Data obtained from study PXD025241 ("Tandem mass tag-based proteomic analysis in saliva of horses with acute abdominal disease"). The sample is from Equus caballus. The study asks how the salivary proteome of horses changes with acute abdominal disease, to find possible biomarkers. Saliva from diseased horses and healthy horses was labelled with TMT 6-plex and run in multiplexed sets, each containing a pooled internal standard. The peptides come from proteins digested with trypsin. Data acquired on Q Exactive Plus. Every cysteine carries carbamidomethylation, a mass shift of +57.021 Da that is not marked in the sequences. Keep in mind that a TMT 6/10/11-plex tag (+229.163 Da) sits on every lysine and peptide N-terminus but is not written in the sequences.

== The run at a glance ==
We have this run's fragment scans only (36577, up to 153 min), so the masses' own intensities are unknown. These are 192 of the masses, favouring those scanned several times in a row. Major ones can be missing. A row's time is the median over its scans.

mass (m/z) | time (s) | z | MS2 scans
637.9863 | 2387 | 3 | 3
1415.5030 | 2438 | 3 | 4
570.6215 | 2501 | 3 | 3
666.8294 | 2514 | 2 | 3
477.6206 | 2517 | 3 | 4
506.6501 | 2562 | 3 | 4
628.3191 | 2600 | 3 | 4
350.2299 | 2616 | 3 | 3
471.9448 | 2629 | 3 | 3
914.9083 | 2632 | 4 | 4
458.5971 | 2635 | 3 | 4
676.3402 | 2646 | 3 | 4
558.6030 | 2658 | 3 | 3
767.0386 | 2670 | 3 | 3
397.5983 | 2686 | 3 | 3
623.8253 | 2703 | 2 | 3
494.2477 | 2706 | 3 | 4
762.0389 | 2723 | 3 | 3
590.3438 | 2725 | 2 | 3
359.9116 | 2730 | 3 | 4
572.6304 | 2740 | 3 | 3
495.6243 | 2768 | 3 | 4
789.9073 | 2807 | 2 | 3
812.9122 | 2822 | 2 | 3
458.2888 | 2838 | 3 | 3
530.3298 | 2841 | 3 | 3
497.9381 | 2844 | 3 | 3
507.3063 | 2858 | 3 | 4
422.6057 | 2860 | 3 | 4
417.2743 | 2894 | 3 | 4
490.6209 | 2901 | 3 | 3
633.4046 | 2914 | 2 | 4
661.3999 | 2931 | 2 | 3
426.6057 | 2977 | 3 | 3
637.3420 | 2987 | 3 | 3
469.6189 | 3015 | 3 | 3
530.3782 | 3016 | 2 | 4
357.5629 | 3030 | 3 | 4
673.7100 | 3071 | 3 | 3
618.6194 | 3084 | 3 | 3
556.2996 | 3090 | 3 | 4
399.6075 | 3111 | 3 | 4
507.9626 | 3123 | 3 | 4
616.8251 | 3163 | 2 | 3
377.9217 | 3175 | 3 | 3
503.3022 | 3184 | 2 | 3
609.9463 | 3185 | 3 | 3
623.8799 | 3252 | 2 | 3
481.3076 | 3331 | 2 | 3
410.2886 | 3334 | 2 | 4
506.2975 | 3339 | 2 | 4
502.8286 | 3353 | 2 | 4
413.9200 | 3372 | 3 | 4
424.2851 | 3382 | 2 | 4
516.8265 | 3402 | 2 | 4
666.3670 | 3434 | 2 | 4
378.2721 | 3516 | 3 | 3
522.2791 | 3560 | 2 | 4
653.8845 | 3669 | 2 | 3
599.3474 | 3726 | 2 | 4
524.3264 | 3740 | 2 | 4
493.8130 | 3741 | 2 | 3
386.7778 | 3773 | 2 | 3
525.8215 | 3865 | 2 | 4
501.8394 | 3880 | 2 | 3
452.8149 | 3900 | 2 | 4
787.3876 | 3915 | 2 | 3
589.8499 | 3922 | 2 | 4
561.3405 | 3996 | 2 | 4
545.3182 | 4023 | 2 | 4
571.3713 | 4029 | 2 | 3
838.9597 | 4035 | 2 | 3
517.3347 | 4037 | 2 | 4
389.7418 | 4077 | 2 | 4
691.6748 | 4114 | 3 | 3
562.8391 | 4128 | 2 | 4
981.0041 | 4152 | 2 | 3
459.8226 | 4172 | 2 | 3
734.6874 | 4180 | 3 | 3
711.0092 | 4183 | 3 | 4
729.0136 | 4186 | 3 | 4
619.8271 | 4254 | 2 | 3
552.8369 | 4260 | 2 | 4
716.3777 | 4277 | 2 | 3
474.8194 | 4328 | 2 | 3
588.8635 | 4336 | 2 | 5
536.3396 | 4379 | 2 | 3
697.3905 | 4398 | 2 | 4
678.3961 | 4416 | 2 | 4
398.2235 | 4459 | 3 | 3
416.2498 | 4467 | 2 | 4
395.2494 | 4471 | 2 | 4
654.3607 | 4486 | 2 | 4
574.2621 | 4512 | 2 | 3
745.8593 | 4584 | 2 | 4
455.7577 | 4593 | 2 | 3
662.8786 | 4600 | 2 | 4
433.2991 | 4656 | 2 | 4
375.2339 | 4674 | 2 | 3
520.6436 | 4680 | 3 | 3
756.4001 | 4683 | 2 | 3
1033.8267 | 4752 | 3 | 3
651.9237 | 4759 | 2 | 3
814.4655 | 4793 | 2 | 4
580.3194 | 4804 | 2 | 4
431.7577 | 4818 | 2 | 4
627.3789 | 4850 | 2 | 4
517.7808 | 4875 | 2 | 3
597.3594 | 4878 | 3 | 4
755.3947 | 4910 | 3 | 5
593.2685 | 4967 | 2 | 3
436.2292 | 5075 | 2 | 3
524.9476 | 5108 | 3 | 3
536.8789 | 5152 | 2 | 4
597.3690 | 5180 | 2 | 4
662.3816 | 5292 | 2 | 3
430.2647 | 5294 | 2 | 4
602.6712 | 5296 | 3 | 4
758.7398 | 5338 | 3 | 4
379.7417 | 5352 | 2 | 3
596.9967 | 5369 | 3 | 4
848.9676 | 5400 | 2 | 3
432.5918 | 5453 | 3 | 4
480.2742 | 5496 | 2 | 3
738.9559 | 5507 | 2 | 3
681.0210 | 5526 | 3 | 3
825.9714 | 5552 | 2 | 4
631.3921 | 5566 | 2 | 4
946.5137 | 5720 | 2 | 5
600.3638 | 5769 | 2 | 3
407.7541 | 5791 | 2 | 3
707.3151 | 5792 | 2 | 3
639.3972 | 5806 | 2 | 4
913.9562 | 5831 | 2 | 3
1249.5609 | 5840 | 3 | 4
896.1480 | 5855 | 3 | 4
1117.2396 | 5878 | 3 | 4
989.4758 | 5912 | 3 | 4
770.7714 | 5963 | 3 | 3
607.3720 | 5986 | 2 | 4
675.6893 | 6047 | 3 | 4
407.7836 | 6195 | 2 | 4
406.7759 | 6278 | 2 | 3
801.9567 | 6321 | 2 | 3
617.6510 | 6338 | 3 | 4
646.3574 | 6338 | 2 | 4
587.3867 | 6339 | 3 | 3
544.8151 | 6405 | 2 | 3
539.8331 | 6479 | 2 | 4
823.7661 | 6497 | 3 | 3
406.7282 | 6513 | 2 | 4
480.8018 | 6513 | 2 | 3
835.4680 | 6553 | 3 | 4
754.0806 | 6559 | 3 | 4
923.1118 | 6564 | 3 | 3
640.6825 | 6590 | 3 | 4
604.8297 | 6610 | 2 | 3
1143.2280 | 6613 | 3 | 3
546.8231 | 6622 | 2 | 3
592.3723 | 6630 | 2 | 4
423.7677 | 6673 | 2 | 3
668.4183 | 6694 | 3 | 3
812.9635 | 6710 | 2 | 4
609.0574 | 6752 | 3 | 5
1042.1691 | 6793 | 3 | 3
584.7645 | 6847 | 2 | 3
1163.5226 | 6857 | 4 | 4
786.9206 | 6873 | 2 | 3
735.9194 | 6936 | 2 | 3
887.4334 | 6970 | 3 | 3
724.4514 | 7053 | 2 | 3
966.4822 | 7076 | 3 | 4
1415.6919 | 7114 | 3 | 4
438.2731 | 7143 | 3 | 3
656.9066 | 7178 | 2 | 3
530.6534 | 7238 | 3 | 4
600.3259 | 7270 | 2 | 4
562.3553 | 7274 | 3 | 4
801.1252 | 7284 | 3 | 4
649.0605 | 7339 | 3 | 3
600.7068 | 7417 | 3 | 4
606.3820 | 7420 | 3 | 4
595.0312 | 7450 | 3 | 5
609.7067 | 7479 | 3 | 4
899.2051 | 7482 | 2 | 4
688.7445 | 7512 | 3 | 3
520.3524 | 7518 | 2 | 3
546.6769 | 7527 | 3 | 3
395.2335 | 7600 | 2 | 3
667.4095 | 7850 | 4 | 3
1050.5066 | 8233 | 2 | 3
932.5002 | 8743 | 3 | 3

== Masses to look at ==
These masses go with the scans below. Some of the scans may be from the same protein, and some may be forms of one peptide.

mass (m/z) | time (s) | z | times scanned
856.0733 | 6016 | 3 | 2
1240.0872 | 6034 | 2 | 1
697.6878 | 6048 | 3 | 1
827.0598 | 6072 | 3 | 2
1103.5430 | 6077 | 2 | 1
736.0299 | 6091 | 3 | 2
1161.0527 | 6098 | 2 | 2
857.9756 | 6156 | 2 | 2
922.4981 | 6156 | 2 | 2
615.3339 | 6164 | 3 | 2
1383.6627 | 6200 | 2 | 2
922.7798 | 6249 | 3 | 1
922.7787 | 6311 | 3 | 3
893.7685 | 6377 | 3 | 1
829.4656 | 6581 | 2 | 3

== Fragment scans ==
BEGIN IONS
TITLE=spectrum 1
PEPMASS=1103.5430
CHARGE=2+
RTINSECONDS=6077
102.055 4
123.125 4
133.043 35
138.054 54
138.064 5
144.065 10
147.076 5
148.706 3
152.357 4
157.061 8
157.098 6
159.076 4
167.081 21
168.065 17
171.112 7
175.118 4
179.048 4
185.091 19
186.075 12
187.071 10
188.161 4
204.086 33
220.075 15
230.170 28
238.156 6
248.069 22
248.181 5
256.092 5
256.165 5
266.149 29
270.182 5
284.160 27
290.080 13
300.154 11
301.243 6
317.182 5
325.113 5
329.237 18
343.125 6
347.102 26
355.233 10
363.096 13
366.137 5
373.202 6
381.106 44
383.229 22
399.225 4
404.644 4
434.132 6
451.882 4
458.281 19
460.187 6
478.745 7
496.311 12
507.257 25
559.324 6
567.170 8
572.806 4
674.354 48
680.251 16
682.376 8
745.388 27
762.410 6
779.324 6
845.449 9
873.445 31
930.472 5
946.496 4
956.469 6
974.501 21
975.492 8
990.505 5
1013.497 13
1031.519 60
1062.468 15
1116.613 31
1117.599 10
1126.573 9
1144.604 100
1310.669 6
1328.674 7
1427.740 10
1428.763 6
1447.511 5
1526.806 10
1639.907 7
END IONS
Possible sequences:
- VETDAQTGLPSVVLGECSD [99%]
From: Parotid secretory protein (Q0PMN3)
Ion assignments: 381.106 -> y3 +CSD, 567.170 -> y5 +GE, 680.251 -> y6 +L, 779.324 -> y7 +V, 1062.468 -> y10 +PSV, 329.237 -> b1 +V, 458.281 -> b2 +E, 559.324 -> b3 +T, 674.354 -> b4 +D, 745.388 -> b5 +A, 873.445 -> b6 +Q, 974.501 -> b7 +T, 1031.519 -> b8 +G, 1144.604 -> b9 +L, 1328.674 -> b11 +PS, 1427.740 -> b12 +V, 1526.806 -> b13 +V, 1639.907 -> b14 +L, 363.096 -> y3-H2O, 1013.497 -> b8-H2O, 1126.573 -> b9-H2O, 1310.669 -> b11-H2O, 301.243 -> a1, 845.449 -> a6, 946.496 -> a7, 157.098 -> int(PS-CO), 159.076 -> int(TG), 167.081 -> int(PS-H2O), 171.112 -> int(GL), 185.091 -> int(PS), 187.071 -> int(DA), 220.075 -> int(CS-CO), 248.069 -> int(CS), 266.149 -> int(PSV-H2O), 270.182 -> int(VLG), 284.160 -> int(PSV), 290.080 -> int(EC), 300.154 -> int(LGE), 347.102 -> int(GEC), 383.229 -> int(PSVV), 399.225 -> int(VLGE), 434.132 -> int(GECS), 460.187 -> int(LGEC), 496.311 -> int(PSVVL), 102.055 -> immonium E, 133.043 -> immonium C(cam), 230.170 -> tag ion

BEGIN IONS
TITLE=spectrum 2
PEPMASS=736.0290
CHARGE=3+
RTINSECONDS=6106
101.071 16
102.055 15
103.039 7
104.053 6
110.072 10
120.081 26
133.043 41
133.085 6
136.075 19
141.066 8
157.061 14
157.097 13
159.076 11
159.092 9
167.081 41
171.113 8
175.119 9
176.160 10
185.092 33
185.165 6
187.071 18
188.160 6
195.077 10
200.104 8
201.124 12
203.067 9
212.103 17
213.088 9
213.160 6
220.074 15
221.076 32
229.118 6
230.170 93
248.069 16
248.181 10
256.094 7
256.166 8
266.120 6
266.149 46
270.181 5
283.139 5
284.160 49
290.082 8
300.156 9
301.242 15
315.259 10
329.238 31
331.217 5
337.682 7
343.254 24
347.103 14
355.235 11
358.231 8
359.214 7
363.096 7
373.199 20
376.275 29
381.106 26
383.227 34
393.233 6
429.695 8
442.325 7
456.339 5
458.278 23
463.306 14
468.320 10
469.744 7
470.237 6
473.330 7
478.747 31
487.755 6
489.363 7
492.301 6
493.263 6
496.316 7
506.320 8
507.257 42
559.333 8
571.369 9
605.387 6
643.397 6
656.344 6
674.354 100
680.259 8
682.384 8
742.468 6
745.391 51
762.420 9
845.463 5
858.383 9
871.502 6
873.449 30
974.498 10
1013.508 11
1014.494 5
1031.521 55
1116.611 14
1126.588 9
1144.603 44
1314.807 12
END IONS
Same neutral mass as scan 1, in a different charge state and at about the same time. Recurring here: scan 1's b4, b5, b6, b7, b8, b9, y3 and y6.
Possible sequences:
- VETDAQTGLPSVVLGECSD [99%]
From: Parotid secretory protein (Q0PMN3)
Ion assignments: 221.076 -> y2 +SD, 381.106 -> y3 +C, 680.259 -> y6 +LGE, 329.238 -> b1 +V, 458.278 -> b2 +E, 559.333 -> b3 +T, 674.354 -> b4 +D, 745.391 -> b5 +A, 873.449 -> b6 +Q, 974.498 -> b7 +T, 1031.521 -> b8 +G, 1144.603 -> b9 +L, 203.067 -> y2-H2O, 363.096 -> y3-H2O, 656.344 -> b4-H2O, 1013.508 -> b8-H2O, 1014.494 -> b8-NH3, 1126.588 -> b9-H2O, 301.242 -> a1, 1116.611 -> a9, 266.149 -> int(PSV-H2O), 270.181 -> int(VLG), 284.160 -> int(PSV), 300.156 -> int(LGE), 347.103 -> int(GEC), 383.227 -> int(PSVV), 496.316 -> int(PSVVL), 101.071 -> immonium Q, 102.055 -> immonium E, 133.043 -> immonium C(cam), 230.170 -> tag ion

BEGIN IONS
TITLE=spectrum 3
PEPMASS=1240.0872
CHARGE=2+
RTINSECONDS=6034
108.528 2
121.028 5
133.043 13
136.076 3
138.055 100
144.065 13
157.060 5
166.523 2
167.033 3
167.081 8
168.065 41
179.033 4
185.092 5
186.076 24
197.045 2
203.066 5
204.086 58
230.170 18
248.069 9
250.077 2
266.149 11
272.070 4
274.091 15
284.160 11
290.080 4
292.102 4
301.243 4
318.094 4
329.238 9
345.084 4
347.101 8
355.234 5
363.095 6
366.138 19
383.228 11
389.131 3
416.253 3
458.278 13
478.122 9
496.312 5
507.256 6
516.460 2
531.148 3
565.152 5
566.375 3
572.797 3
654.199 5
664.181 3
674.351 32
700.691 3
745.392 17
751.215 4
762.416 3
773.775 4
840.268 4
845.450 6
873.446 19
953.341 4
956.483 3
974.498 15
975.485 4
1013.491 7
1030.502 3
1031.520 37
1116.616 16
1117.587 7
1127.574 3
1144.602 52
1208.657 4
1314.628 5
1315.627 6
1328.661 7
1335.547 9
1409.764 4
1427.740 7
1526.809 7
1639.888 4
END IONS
Against scan 1, the neutral mass is about 273.09 Da heavier. Shared peaks include scan 1's b6, b7, b8, b9, b11, b12, b13 and b14. Shifted by that mass: scan 1's y3 to 654.199 (y6 here), y5 to 840.268 (y8 here), y6 to 953.341 (y9 here), y10 to 1335.547 (y13 here).
Possible sequences:
- VETDAQTGLPSVVLGECSDDSA [99%]
From: Parotid secretory protein (Q0PMN3)
Ion assignments: 654.199 -> y6, 840.268 -> y8 +GE, 953.341 -> y9 +L, 1335.547 -> y13, 329.238 -> b1 +V, 458.278 -> b2 +E, 674.351 -> b4 +TD, 745.392 -> b5 +A, 873.446 -> b6 +Q, 974.498 -> b7 +T, 1031.520 -> b8 +G, 1144.602 -> b9 +L, 1328.661 -> b11 +PS, 1427.740 -> b12 +V, 1526.809 -> b13 +V, 1639.888 -> b14 +L, 389.131 -> y4-H2O, 956.483 -> b7-H2O, 1013.491 -> b8-H2O, 1127.574 -> b9-NH3, 1409.764 -> b12-H2O, 301.243 -> a1, 845.450 -> a6, 266.149 -> int(PSV-H2O), 284.160 -> int(PSV), 318.094 -> int(SDD), 345.084 -> int(CSD-H2O), 347.101 -> int(GEC), 363.095 -> int(CSD), 383.228 -> int(PSVV), 478.122 -> int(CSDD), 496.312 -> int(PSVVL), 133.043 -> immonium C(cam), 230.170 -> tag ion

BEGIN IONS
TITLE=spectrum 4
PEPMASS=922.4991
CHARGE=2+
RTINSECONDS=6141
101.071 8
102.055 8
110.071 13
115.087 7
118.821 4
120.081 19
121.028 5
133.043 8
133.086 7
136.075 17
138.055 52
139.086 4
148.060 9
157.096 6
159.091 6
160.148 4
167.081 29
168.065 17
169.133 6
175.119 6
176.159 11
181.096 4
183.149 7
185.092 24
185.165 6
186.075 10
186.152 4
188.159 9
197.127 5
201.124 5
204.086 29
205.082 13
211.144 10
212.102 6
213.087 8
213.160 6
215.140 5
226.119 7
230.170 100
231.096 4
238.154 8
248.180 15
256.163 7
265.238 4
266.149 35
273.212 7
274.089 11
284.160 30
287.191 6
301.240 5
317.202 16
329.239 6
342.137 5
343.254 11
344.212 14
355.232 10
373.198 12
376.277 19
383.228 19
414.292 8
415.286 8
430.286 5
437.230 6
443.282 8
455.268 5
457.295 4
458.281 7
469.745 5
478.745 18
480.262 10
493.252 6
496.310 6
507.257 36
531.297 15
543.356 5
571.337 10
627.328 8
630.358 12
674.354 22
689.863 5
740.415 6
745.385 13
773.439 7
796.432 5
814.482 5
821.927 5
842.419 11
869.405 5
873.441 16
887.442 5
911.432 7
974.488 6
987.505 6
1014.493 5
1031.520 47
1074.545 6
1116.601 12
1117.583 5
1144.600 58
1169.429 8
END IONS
Against scan 2, the neutral mass is about 362.08 Da lighter. The peaks in common include that scan's b1, b2, b4, b5, b6, b7, b8 and b9.
Possible sequences:
- VETDAQTGLPSVVLGE [99%]
From: Parotid secretory protein (Q0PMN3)
Ion assignments: 148.060 -> y1 +E, 205.082 -> y2 +G, 329.239 -> b1 +V, 458.281 -> b2 +E, 674.354 -> b4 +TD, 745.385 -> b5 +A, 873.441 -> b6 +Q, 974.488 -> b7 +T, 1031.520 -> b8 +G, 1144.600 -> b9 +L, 1014.493 -> b8-NH3, 301.240 -> a1, 430.286 -> a2, 1116.601 -> a9, 101.071 -> immonium Q, 102.055 -> immonium E, 230.170 -> tag ion

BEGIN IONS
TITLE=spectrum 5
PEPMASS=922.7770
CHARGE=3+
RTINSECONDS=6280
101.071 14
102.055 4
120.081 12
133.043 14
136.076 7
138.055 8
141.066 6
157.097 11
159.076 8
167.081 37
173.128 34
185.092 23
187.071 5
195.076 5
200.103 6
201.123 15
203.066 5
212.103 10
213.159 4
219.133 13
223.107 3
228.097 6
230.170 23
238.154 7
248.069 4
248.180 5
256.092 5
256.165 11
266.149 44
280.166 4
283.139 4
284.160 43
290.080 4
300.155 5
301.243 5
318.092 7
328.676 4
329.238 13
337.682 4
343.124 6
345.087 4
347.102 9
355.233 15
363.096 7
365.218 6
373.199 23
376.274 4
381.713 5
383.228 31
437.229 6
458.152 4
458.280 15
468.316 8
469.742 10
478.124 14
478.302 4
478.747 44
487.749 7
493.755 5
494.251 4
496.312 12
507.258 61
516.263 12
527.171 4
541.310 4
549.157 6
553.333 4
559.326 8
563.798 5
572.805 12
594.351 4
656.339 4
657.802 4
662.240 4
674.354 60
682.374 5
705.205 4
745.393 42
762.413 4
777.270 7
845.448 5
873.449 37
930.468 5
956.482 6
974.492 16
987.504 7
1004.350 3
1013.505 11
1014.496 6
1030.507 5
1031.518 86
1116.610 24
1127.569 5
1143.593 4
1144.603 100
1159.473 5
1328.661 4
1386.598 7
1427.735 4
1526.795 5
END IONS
Against scan 3, this peptide measures about 287.15 Da heavier. Shared peaks include scan 3's b1, b2, b4, b5, b6, b7, b8 and b9.
Possible sequences:
- VETDAQTGLPSVVLGECSDDSASIS [90%]
From: Parotid secretory protein (Q0PMN3)
Ion assignments: 219.133 -> y2 +IS, 329.238 -> b1 +V, 458.280 -> b2 +E, 559.326 -> b3 +T, 674.354 -> b4 +D, 745.393 -> b5 +A, 873.449 -> b6 +Q, 974.492 -> b7 +T, 1031.518 -> b8 +G, 1144.603 -> b9 +L, 201.123 -> y2-H2O, 541.310 -> b3-H2O, 656.339 -> b4-H2O, 956.482 -> b7-H2O, 1013.505 -> b8-H2O, 1014.496 -> b8-NH3, 1127.569 -> b9-NH3, 301.243 -> a1, 1116.610 -> a9, 266.149 -> int(PSV-H2O), 284.160 -> int(PSV), 300.155 -> int(LGE), 318.092 -> int(SDD), 345.087 -> int(CSD-H2O), 347.102 -> int(GEC), 363.096 -> int(CSD), 383.228 -> int(PSVV), 478.124 -> int(CSDD), 496.312 -> int(PSVVL), 553.333 -> int(PSVVLG), 101.071 -> immonium Q, 102.055 -> immonium E, 133.043 -> immonium C(cam), 230.170 -> tag ion

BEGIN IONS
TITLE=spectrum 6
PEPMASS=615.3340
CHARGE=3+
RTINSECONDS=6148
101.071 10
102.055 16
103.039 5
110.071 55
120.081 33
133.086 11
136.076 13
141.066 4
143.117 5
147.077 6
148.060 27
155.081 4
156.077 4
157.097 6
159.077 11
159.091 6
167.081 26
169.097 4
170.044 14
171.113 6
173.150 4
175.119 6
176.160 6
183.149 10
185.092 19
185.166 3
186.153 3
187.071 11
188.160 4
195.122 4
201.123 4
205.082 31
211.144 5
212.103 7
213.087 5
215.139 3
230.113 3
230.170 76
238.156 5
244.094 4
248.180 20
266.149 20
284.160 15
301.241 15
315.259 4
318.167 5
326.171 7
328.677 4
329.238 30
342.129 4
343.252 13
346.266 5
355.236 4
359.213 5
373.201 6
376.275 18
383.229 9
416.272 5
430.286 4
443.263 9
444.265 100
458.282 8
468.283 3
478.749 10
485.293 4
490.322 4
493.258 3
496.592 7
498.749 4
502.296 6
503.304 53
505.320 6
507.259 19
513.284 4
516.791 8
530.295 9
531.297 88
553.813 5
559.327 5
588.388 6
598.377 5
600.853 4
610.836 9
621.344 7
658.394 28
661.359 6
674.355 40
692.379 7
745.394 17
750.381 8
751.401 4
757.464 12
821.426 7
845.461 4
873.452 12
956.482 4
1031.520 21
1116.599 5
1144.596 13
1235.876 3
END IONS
Same neutral mass as scan 4, in a different charge state and at about the same time. The peaks in common include that scan's b2, b4, b5, b6, b8, b9, y1 and y2.
Possible sequences:
- VETDAQTGLPSVVLGE [99%]
From: Parotid secretory protein (Q0PMN3)
Ion assignments: 148.060 -> y1 +E, 205.082 -> y2 +G, 318.167 -> y3 +L, 329.238 -> b1 +V, 458.282 -> b2 +E, 559.327 -> b3 +T, 674.355 -> b4 +D, 745.394 -> b5 +A, 873.452 -> b6 +Q, 1031.520 -> b8 +TG, 1144.596 -> b9 +L, 187.071 -> y2-H2O, 956.482 -> b7-H2O, 301.241 -> a1, 430.286 -> a2, 845.461 -> a6, 101.071 -> immonium Q, 102.055 -> immonium E, 230.170 -> tag ion

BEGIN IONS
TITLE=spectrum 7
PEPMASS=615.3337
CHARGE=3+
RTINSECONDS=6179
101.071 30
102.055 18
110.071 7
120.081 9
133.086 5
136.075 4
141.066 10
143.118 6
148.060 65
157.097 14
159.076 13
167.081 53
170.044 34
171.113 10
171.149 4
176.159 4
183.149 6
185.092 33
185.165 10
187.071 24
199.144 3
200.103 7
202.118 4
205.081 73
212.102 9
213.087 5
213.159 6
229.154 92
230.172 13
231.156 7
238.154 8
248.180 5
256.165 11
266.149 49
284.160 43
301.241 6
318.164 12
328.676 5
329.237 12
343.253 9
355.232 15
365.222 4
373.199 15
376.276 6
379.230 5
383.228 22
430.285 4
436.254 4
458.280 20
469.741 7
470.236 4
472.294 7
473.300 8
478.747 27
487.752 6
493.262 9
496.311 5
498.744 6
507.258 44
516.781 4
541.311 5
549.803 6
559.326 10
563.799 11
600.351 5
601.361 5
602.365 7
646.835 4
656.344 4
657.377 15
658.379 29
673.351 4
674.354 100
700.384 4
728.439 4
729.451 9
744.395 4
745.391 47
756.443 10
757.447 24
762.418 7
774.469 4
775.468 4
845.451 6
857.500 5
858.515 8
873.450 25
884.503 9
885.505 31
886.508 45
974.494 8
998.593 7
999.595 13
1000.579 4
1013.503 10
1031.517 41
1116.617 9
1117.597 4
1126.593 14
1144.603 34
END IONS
The same precursor as scan 6. Recurring here: that scan's b4, b5, b6, b8, b9, y1, y2 and y3.
Possible sequences:
- VETDAQTGLPSVVLGE [99%]
From: Parotid secretory protein (Q0PMN3)
Ion assignments: 148.060 -> y1 +E, 205.081 -> y2 +G, 318.164 -> y3 +L, 700.384 -> y7, 329.237 -> b1 +V, 458.280 -> b2 +E, 559.326 -> b3 +T, 674.354 -> b4 +D, 745.391 -> b5 +A, 873.450 -> b6 +Q, 974.494 -> b7 +T, 1031.517 -> b8 +G, 1144.603 -> b9 +L, 187.071 -> y2-H2O, 656.344 -> b4-H2O, 1013.503 -> b8-H2O, 1126.593 -> b9-H2O, 301.241 -> a1, 430.285 -> a2, 845.451 -> a6, 266.149 -> int(PSV-H2O), 284.160 -> int(PSV), 383.228 -> int(PSVV), 496.311 -> int(PSVVL), 101.071 -> immonium Q, 102.055 -> immonium E

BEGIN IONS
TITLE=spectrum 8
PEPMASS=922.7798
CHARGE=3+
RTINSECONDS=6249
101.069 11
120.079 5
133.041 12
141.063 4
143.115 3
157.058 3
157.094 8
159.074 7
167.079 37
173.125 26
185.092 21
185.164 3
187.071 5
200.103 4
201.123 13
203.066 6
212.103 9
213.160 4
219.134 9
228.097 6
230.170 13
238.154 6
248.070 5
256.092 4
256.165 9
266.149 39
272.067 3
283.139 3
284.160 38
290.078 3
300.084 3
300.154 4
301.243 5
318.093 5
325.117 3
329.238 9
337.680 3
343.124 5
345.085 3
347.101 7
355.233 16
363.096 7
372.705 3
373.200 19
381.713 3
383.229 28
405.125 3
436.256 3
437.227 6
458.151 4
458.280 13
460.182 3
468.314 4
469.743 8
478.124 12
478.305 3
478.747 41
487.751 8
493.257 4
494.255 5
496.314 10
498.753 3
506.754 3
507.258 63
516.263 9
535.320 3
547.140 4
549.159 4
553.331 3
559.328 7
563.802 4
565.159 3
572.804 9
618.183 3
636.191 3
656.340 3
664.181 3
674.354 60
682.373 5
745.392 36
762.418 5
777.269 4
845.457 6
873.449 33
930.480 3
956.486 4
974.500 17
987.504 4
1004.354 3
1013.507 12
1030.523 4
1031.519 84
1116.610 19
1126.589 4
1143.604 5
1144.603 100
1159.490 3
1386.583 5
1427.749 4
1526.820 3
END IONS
Same precursor as scan 5. Recurring here: that scan's b3, b4, b5, b6, b7, b8, b9 and y2.
Possible sequences:
- VETDAQTGLPSVVLGECSDDSASIS [99%]
From: Parotid secretory protein (Q0PMN3)
Ion assignments: 219.134 -> y2 +IS, 329.238 -> b1 +V, 458.280 -> b2 +E, 559.328 -> b3 +T, 674.354 -> b4 +D, 745.392 -> b5 +A, 873.449 -> b6 +Q, 974.500 -> b7 +T, 1031.519 -> b8 +G, 1144.603 -> b9 +L, 1427.749 -> b12 +PSV, 1526.820 -> b13 +V, 201.123 -> y2-H2O, 656.340 -> b4-H2O, 956.486 -> b7-H2O, 1013.507 -> b8-H2O, 1126.589 -> b9-H2O, 301.243 -> a1, 845.457 -> a6, 1116.610 -> a9, 266.149 -> int(PSV-H2O), 284.160 -> int(PSV), 300.084 -> int(SDD-H2O), 300.154 -> int(LGE), 318.093 -> int(SDD), 345.085 -> int(CSD-H2O), 347.101 -> int(GEC), 363.096 -> int(CSD), 383.229 -> int(PSVV), 405.125 -> int(SDDS), 460.182 -> int(LGEC), 478.124 -> int(CSDD), 496.314 -> int(PSVVL), 553.331 -> int(PSVVLG), 101.069 -> immonium Q, 230.170 -> tag ion

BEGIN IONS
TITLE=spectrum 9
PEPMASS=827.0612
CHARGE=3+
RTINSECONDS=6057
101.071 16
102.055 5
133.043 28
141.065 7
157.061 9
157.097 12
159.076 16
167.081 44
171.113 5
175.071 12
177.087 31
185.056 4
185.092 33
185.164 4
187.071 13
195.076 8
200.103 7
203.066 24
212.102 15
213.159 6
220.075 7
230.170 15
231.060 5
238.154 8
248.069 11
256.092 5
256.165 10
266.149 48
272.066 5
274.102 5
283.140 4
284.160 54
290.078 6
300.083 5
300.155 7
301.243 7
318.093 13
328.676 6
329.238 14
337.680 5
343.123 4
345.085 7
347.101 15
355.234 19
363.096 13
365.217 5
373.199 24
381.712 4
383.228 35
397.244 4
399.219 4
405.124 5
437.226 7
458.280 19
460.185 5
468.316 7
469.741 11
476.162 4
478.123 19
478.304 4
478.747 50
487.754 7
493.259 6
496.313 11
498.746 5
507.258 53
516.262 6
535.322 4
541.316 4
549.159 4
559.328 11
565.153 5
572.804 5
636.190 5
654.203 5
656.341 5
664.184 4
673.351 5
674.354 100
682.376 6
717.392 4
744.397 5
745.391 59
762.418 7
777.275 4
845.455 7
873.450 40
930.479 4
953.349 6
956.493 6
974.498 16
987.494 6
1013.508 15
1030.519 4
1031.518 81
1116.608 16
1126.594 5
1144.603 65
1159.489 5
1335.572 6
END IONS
The same neutral mass as scan 3, at another charge and at about the same time. Shared peaks include scan 3's b5, b6, b7, b8, b9, y6, y9 and y13.
Possible sequences:
- VETDAQTGLPSVVLGECSDDSA [99%]
From: Parotid secretory protein (Q0PMN3)
Ion assignments: 177.087 -> y2 +SA, 654.203 -> y6, 953.349 -> y9 +LGE, 1335.572 -> y13, 329.238 -> b1 +V, 458.280 -> b2 +E, 559.328 -> b3 +T, 674.354 -> b4 +D, 745.391 -> b5 +A, 873.450 -> b6 +Q, 974.498 -> b7 +T, 1031.518 -> b8 +G, 1144.603 -> b9 +L, 159.076 -> y2-H2O, 274.102 -> y3-H2O, 476.162 -> y5-H2O, 636.190 -> y6-H2O, 541.316 -> b3-H2O, 656.341 -> b4-H2O, 956.493 -> b7-H2O, 1013.508 -> b8-H2O, 1126.594 -> b9-H2O, 301.243 -> a1, 717.392 -> a5, 845.455 -> a6, 1116.608 -> a9, 266.149 -> int(PSV-H2O), 284.160 -> int(PSV), 300.083 -> int(SDD-H2O), 300.155 -> int(LGE), 318.093 -> int(SDD), 345.085 -> int(CSD-H2O), 347.101 -> int(GEC), 363.096 -> int(CSD), 383.228 -> int(PSVV), 397.244 -> int(LPSV), 405.124 -> int(SDDS), 460.185 -> int(LGEC), 478.123 -> int(CSDD), 496.313 -> int(PSVVL), 101.071 -> immonium Q, 102.055 -> immonium E, 133.043 -> immonium C(cam), 230.170 -> tag ion

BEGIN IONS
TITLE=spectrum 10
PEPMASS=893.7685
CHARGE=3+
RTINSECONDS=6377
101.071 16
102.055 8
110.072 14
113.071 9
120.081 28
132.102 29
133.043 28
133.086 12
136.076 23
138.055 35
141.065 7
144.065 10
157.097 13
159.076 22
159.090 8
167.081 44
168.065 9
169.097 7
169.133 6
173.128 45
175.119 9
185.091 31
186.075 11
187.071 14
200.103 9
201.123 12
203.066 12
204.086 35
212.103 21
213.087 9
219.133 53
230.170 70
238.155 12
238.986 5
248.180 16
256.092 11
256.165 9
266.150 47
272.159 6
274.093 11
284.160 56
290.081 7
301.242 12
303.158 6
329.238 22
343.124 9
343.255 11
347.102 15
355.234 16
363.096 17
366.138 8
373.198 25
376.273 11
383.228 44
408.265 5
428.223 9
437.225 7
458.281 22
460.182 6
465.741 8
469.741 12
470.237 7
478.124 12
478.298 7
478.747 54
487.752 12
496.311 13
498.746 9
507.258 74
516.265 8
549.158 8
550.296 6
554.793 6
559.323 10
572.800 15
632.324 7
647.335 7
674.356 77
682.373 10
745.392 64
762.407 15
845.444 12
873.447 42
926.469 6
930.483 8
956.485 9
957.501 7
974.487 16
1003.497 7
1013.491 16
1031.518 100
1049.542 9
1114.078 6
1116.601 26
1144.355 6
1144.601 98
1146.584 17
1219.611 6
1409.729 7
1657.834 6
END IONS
Relative to scan 5, the neutral mass is about 87.03 Da lighter. Recurring here: that scan's b2, b3, b4, b5, b6, b7, b8 and b9.
Possible sequences:
- VETDAQTGLPSVVLGECSDDSASI [90%]
From: Parotid secretory protein (Q0PMN3)
Ion assignments: 132.102 -> y1 +I, 219.133 -> y2 +S, 329.238 -> b1 +V, 458.281 -> b2 +E, 559.323 -> b3 +T, 674.356 -> b4 +D, 745.392 -> b5 +A, 873.447 -> b6 +Q, 974.487 -> b7 +T, 1031.518 -> b8 +G, 1144.601 -> b9 +L, 201.123 -> y2-H2O, 272.159 -> y3-H2O, 956.485 -> b7-H2O, 301.242 -> a1, 1116.601 -> a9, 266.150 -> int(PSV-H2O), 284.160 -> int(PSV), 347.102 -> int(GEC), 363.096 -> int(CSD), 383.228 -> int(PSVV), 460.182 -> int(LGEC), 478.124 -> int(CSDD), 496.311 -> int(PSVVL), 101.071 -> immonium Q, 102.055 -> immonium E, 133.043 -> immonium C(cam), 230.170 -> tag ion

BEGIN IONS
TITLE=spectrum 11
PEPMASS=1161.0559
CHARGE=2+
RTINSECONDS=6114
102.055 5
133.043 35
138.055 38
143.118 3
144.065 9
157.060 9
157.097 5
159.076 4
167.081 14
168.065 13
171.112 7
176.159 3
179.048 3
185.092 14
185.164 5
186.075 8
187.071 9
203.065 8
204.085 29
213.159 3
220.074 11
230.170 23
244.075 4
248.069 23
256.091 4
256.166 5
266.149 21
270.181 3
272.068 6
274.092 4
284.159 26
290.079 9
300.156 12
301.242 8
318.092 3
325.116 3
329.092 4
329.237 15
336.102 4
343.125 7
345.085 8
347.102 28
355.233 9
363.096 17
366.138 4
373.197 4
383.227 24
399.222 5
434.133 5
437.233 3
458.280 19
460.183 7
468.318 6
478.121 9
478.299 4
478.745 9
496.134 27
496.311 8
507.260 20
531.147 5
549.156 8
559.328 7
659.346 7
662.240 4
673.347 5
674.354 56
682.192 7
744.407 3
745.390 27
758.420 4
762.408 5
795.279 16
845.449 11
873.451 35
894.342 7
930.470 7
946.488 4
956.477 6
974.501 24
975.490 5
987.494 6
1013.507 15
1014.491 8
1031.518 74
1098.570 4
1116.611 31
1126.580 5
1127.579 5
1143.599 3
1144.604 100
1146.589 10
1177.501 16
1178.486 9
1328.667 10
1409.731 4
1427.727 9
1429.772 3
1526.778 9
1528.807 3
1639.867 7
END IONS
Against scan 1, the neutral mass is about 115.03 Da heavier. The peaks in common include that scan's b2, b3, b4, b5, b6, b7, b8 and b9. Moved by the same mass: that scan's y3 to 496.134 (y4 here), y5 to 682.192 (y6 here), y6 to 795.279 (y7 here), y7 to 894.342 (y8 here), y10 to 1177.501 (y11 here).
Possible sequences:
- VETDAQTGLPSVVLGECSDD [99%]
From: Parotid secretory protein (Q0PMN3)
Ion assignments: 336.102 -> y3 +SDD, 496.134 -> y4 +C, 682.192 -> y6 +GE, 795.279 -> y7 +L, 894.342 -> y8 +V, 1177.501 -> y11 +PSV, 329.237 -> b1 +V, 458.280 -> b2 +E, 559.328 -> b3 +T, 674.354 -> b4 +D, 745.390 -> b5 +A, 873.451 -> b6 +Q, 974.501 -> b7 +T, 1031.518 -> b8 +G, 1144.604 -> b9 +L, 318.092 -> y3-H2O, 478.121 -> y4-H2O, 956.477 -> b7-H2O, 1013.507 -> b8-H2O, 1014.491 -> b8-NH3, 1126.580 -> b9-H2O, 1127.579 -> b9-NH3, 1409.731 -> b12-H2O, 301.242 -> a1, 845.449 -> a6, 1116.611 -> a9, 143.118 -> int(GL-CO), 157.097 -> int(PS-CO), 159.076 -> int(TG), 167.081 -> int(PS-H2O), 171.112 -> int(GL), 185.092 -> int(PS), 185.164 -> int(VL-CO), 187.071 -> int(DA), 203.065 -> int(SD), 213.159 -> int(VL), 220.074 -> int(CS-CO), 248.069 -> int(CS), 266.149 -> int(PSV-H2O), 270.181 -> int(VLG), 272.068 -> int(EC-H2O), 284.159 -> int(PSV), 290.079 -> int(EC), 300.156 -> int(LGE), 329.092 -> int(GEC-H2O), 345.085 -> int(CSD-H2O), 347.102 -> int(GEC), 363.096 -> int(CSD), 383.227 -> int(PSVV), 399.222 -> int(VLGE), 434.133 -> int(GECS), 460.183 -> int(LGEC), 496.311 -> int(PSVVL), 102.055 -> immonium E, 133.043 -> immonium C(cam), 230.170 -> tag ion

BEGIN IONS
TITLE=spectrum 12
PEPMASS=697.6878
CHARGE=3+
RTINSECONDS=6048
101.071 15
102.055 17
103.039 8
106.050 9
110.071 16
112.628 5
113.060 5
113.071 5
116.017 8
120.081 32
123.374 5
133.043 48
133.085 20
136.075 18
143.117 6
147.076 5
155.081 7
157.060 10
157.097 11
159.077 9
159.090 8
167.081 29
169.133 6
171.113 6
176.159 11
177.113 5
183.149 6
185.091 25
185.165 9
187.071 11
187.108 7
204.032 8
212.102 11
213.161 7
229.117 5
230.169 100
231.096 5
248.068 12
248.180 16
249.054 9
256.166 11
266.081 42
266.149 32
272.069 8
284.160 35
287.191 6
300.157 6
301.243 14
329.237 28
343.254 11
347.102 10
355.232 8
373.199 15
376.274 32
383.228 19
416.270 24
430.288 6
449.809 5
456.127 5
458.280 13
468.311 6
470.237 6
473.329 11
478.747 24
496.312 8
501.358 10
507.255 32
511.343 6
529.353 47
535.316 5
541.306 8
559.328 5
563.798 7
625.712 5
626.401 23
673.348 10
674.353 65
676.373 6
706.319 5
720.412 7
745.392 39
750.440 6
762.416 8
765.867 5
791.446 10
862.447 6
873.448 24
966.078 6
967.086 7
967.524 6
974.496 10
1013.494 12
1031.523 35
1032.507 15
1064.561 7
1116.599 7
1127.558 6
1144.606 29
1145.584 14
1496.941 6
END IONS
Compared with scan 2, the neutral mass is about 115.02 Da lighter. The peaks in common include that scan's b2, b3, b4, b5, b6, b7, b8 and b9. Shifted by that mass: scan 2's y2 to 106.050 (y1 here), y3 to 266.081 (y2 here).
Possible sequences:
- VETDAQTGLPSVVLGECS [99%]
From: Parotid secretory protein (Q0PMN3)
Ion assignments: 106.050 -> y1 +S, 266.081 -> y2 +C, 329.237 -> b1 +V, 458.280 -> b2 +E, 559.328 -> b3 +T, 674.353 -> b4 +D, 745.392 -> b5 +A, 873.448 -> b6 +Q, 974.496 -> b7 +T, 1031.523 -> b8 +G, 1144.606 -> b9 +L, 248.068 -> y2-H2O, 301.243 -> a1, 430.288 -> a2, 266.149 -> int(PSV-H2O), 284.160 -> int(PSV), 300.157 -> int(LGE), 347.102 -> int(GEC), 383.228 -> int(PSVV), 496.312 -> int(PSVVL), 101.071 -> immonium Q, 102.055 -> immonium E, 133.043 -> immonium C(cam), 230.169 -> tag ion

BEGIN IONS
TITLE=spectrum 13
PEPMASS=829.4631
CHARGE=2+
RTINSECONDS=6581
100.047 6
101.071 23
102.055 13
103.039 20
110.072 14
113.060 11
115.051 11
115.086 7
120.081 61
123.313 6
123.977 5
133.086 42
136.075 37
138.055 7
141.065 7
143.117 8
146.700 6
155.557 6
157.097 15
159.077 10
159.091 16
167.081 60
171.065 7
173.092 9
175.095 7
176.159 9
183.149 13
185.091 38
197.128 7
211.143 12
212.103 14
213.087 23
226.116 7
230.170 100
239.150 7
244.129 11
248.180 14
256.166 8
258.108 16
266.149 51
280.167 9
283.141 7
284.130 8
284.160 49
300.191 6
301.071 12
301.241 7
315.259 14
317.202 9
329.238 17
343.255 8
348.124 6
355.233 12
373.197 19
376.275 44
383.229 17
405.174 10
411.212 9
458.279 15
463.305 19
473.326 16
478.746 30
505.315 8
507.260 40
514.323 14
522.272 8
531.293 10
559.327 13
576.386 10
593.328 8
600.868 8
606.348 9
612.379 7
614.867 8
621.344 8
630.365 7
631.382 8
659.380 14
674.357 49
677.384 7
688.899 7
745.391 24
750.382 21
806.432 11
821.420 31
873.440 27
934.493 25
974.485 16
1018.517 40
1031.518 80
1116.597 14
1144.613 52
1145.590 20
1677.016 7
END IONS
Compared with scan 7, the neutral mass is about 186.07 Da lighter. Recurring here: scan 7's b1, b2, b3, b4, b5 and b8. Shifted by that mass: scan 7's y7 to 514.323 (y5 here).
Possible sequences:
- VETDAQTGLPSVVL [99%]
From: Parotid secretory protein (Q0PMN3)
Ion assignments: 514.323 -> y5, 329.238 -> b1 +V, 458.279 -> b2 +E, 559.327 -> b3 +T, 674.357 -> b4 +D, 745.391 -> b5 +A, 1031.518 -> b8 +QTG, 301.241 -> a1, 101.071 -> immonium Q, 102.055 -> immonium E, 230.170 -> tag ion

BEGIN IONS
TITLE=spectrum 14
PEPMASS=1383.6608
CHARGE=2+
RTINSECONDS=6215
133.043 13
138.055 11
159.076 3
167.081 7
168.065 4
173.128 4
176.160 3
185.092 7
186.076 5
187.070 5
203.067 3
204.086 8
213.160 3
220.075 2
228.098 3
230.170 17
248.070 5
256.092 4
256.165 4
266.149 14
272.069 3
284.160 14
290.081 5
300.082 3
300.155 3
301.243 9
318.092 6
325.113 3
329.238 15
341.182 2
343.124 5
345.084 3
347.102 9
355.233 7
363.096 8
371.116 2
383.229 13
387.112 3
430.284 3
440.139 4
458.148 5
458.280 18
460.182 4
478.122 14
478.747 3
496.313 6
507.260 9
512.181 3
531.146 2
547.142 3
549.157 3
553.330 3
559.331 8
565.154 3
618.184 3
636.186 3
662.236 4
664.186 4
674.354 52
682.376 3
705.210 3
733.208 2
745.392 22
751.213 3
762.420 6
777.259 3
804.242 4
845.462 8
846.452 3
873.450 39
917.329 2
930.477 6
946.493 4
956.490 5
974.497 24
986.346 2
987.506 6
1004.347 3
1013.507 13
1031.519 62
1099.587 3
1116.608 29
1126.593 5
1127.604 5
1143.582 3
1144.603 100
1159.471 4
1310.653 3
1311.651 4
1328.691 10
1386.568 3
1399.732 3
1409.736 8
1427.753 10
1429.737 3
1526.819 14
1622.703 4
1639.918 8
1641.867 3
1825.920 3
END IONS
Same neutral mass as scan 5, at another charge. The peaks in common include scan 5's b2, b3, b4, b5, b6, b7, b8 and b9.
Possible sequences:
- VETDAQTGLPSVVLGECSDDSASIS [99%]
From: Parotid secretory protein (Q0PMN3)
Ion assignments: 329.238 -> b1 +V, 458.280 -> b2 +E, 559.331 -> b3 +T, 674.354 -> b4 +D, 745.392 -> b5 +A, 873.450 -> b6 +Q, 974.497 -> b7 +T, 1031.519 -> b8 +G, 1144.603 -> b9 +L, 1328.691 -> b11 +PS, 1427.753 -> b12 +V, 1526.819 -> b13 +V, 1639.918 -> b14 +L, 956.490 -> b7-H2O, 1013.507 -> b8-H2O, 1126.593 -> b9-H2O, 1311.651 -> b11-NH3, 1409.736 -> b12-H2O, 301.243 -> a1, 430.284 -> a2, 1116.608 -> a9, 159.076 -> int(TG), 167.081 -> int(PS-H2O), 185.092 -> int(PS), 187.070 -> int(DA), 203.067 -> int(SD), 213.160 -> int(VL), 220.075 -> int(CS-CO), 248.070 -> int(CS), 266.149 -> int(PSV-H2O), 272.069 -> int(EC-H2O), 284.160 -> int(PSV), 290.081 -> int(EC), 300.082 -> int(SDD-H2O), 300.155 -> int(LGE), 318.092 -> int(SDD), 345.084 -> int(CSD-H2O), 347.102 -> int(GEC), 363.096 -> int(CSD), 383.229 -> int(PSVV), 460.182 -> int(LGEC), 478.122 -> int(CSDD), 496.313 -> int(PSVVL), 553.330 -> int(PSVVLG), 133.043 -> immonium C(cam), 230.170 -> tag ion, 1127.604 -> b9-H2O M+1

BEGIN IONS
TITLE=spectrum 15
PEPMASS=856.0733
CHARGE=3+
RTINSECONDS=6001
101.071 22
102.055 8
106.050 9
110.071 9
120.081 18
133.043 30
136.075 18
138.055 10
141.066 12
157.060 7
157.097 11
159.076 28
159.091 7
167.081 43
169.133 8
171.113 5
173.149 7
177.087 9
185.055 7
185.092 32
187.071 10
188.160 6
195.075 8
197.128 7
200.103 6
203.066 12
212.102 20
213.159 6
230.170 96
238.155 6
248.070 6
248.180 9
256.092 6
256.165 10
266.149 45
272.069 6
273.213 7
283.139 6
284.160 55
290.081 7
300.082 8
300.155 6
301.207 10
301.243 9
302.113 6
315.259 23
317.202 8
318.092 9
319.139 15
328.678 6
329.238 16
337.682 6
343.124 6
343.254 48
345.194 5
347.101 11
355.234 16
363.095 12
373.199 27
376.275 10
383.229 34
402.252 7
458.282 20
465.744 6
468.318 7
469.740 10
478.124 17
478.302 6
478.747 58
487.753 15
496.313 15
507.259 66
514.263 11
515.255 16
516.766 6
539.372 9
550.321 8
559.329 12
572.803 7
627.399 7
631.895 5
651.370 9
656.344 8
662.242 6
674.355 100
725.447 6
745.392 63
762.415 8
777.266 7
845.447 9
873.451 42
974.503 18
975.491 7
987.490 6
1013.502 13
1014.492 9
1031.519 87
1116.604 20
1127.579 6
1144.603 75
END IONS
Compared with scan 9, the neutral mass is about 87.04 Da heavier. Recurring here: scan 9's b2, b3, b4, b5, b6, b7, b8 and b9.
Possible sequences:
- VETDAQTGLPSVVLGECSDDSAS [99%]
From: Parotid secretory protein (Q0PMN3)
Ion assignments: 106.050 -> y1 +S, 177.087 -> y2 +A, 329.238 -> b1 +V, 458.282 -> b2 +E, 559.329 -> b3 +T, 674.355 -> b4 +D, 745.392 -> b5 +A, 873.451 -> b6 +Q, 974.503 -> b7 +T, 1031.519 -> b8 +G, 1144.603 -> b9 +L, 159.076 -> y2-H2O, 656.344 -> b4-H2O, 1013.502 -> b8-H2O, 1014.492 -> b8-NH3, 1127.579 -> b9-NH3, 301.243 -> a1, 1116.604 -> a9, 266.149 -> int(PSV-H2O), 284.160 -> int(PSV), 300.082 -> int(SDD-H2O), 300.155 -> int(LGE), 318.092 -> int(SDD), 347.101 -> int(GEC), 363.095 -> int(CSD), 383.229 -> int(PSVV), 478.124 -> int(CSDD), 496.313 -> int(PSVVL), 101.071 -> immonium Q, 102.055 -> immonium E, 133.043 -> immonium C(cam), 230.170 -> tag ion

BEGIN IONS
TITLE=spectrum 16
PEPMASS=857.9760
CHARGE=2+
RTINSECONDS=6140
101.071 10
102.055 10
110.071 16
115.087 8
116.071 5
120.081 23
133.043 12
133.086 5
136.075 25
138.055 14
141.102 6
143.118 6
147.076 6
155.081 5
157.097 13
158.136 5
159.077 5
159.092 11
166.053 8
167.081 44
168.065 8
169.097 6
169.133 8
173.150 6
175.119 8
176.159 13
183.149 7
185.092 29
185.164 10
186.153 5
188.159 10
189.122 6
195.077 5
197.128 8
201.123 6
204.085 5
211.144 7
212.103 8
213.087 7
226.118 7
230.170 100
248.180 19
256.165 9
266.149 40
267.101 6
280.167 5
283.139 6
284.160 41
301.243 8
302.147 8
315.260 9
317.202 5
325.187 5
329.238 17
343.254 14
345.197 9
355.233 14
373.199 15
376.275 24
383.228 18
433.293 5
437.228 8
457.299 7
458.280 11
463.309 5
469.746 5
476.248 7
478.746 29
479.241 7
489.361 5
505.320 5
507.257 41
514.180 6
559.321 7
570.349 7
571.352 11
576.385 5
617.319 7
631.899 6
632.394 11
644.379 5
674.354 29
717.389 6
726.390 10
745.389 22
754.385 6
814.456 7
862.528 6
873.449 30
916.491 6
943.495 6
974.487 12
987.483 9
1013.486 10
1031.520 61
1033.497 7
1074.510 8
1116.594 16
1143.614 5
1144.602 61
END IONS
Compared with scan 13, the neutral mass is about 57.03 Da heavier. The peaks in common include scan 13's b1, b2, b3, b4, b5 and b8.
Possible sequences:
- VETDAQTGLPSVVLG [99%]
From: Parotid secretory protein (Q0PMN3)
Ion assignments: 189.122 -> y2 +LG, 329.238 -> b1 +V, 458.280 -> b2 +E, 559.321 -> b3 +T, 674.354 -> b4 +D, 745.389 -> b5 +A, 873.449 -> b6 +Q, 974.487 -> b7 +T, 1031.520 -> b8 +G, 1144.602 -> b9 +L, 301.243 -> a1, 266.149 -> int(PSV-H2O), 284.160 -> int(PSV), 383.228 -> int(PSVV), 101.071 -> immonium Q, 102.055 -> immonium E, 230.170 -> tag ion

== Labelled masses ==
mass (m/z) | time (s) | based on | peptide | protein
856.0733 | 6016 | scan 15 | VETDAQTGLPSVVLGECSDDSAS | Parotid secretory protein (Q0PMN3)
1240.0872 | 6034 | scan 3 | VETDAQTGLPSVVLGECSDDSA | Parotid secretory protein (Q0PMN3)
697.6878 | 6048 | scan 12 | VETDAQTGLPSVVLGECS | Parotid secretory protein (Q0PMN3)
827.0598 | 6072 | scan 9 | VETDAQTGLPSVVLGECSDDSA | Parotid secretory protein (Q0PMN3)
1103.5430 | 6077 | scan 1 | VETDAQTGLPSVVLGECSD | Parotid secretory protein (Q0PMN3)
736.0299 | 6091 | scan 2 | VETDAQTGLPSVVLGECSD | Parotid secretory protein (Q0PMN3)
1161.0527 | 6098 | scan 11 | VETDAQTGLPSVVLGECSDD | Parotid secretory protein (Q0PMN3)
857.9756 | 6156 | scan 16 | VETDAQTGLPSVVLG | Parotid secretory protein (Q0PMN3)
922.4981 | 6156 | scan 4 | VETDAQTGLPSVVLGE | Parotid secretory protein (Q0PMN3)
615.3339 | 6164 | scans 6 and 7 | VETDAQTGLPSVVLGE | Parotid secretory protein (Q0PMN3)
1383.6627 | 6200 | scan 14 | VETDAQTGLPSVVLGECSDDSASIS | Parotid secretory protein (Q0PMN3)
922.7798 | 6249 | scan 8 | VETDAQTGLPSVVLGECSDDSASIS | Parotid secretory protein (Q0PMN3)
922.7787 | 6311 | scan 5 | VETDAQTGLPSVVLGECSDDSASIS | Parotid secretory protein (Q0PMN3)
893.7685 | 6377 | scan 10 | VETDAQTGLPSVVLGECSDDSASI | Parotid secretory protein (Q0PMN3)
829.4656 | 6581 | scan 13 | VETDAQTGLPSVVL | Parotid secretory protein (Q0PMN3)

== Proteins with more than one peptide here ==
- Scans 1, 2, 3, 4, 5, 6, 7, 8, 9, 10, 11, 12, 13, 14, 15 and 16: 10 peptides of Parotid secretory protein (Q0PMN3). These scans cover residues 158-182 of its 249 residues.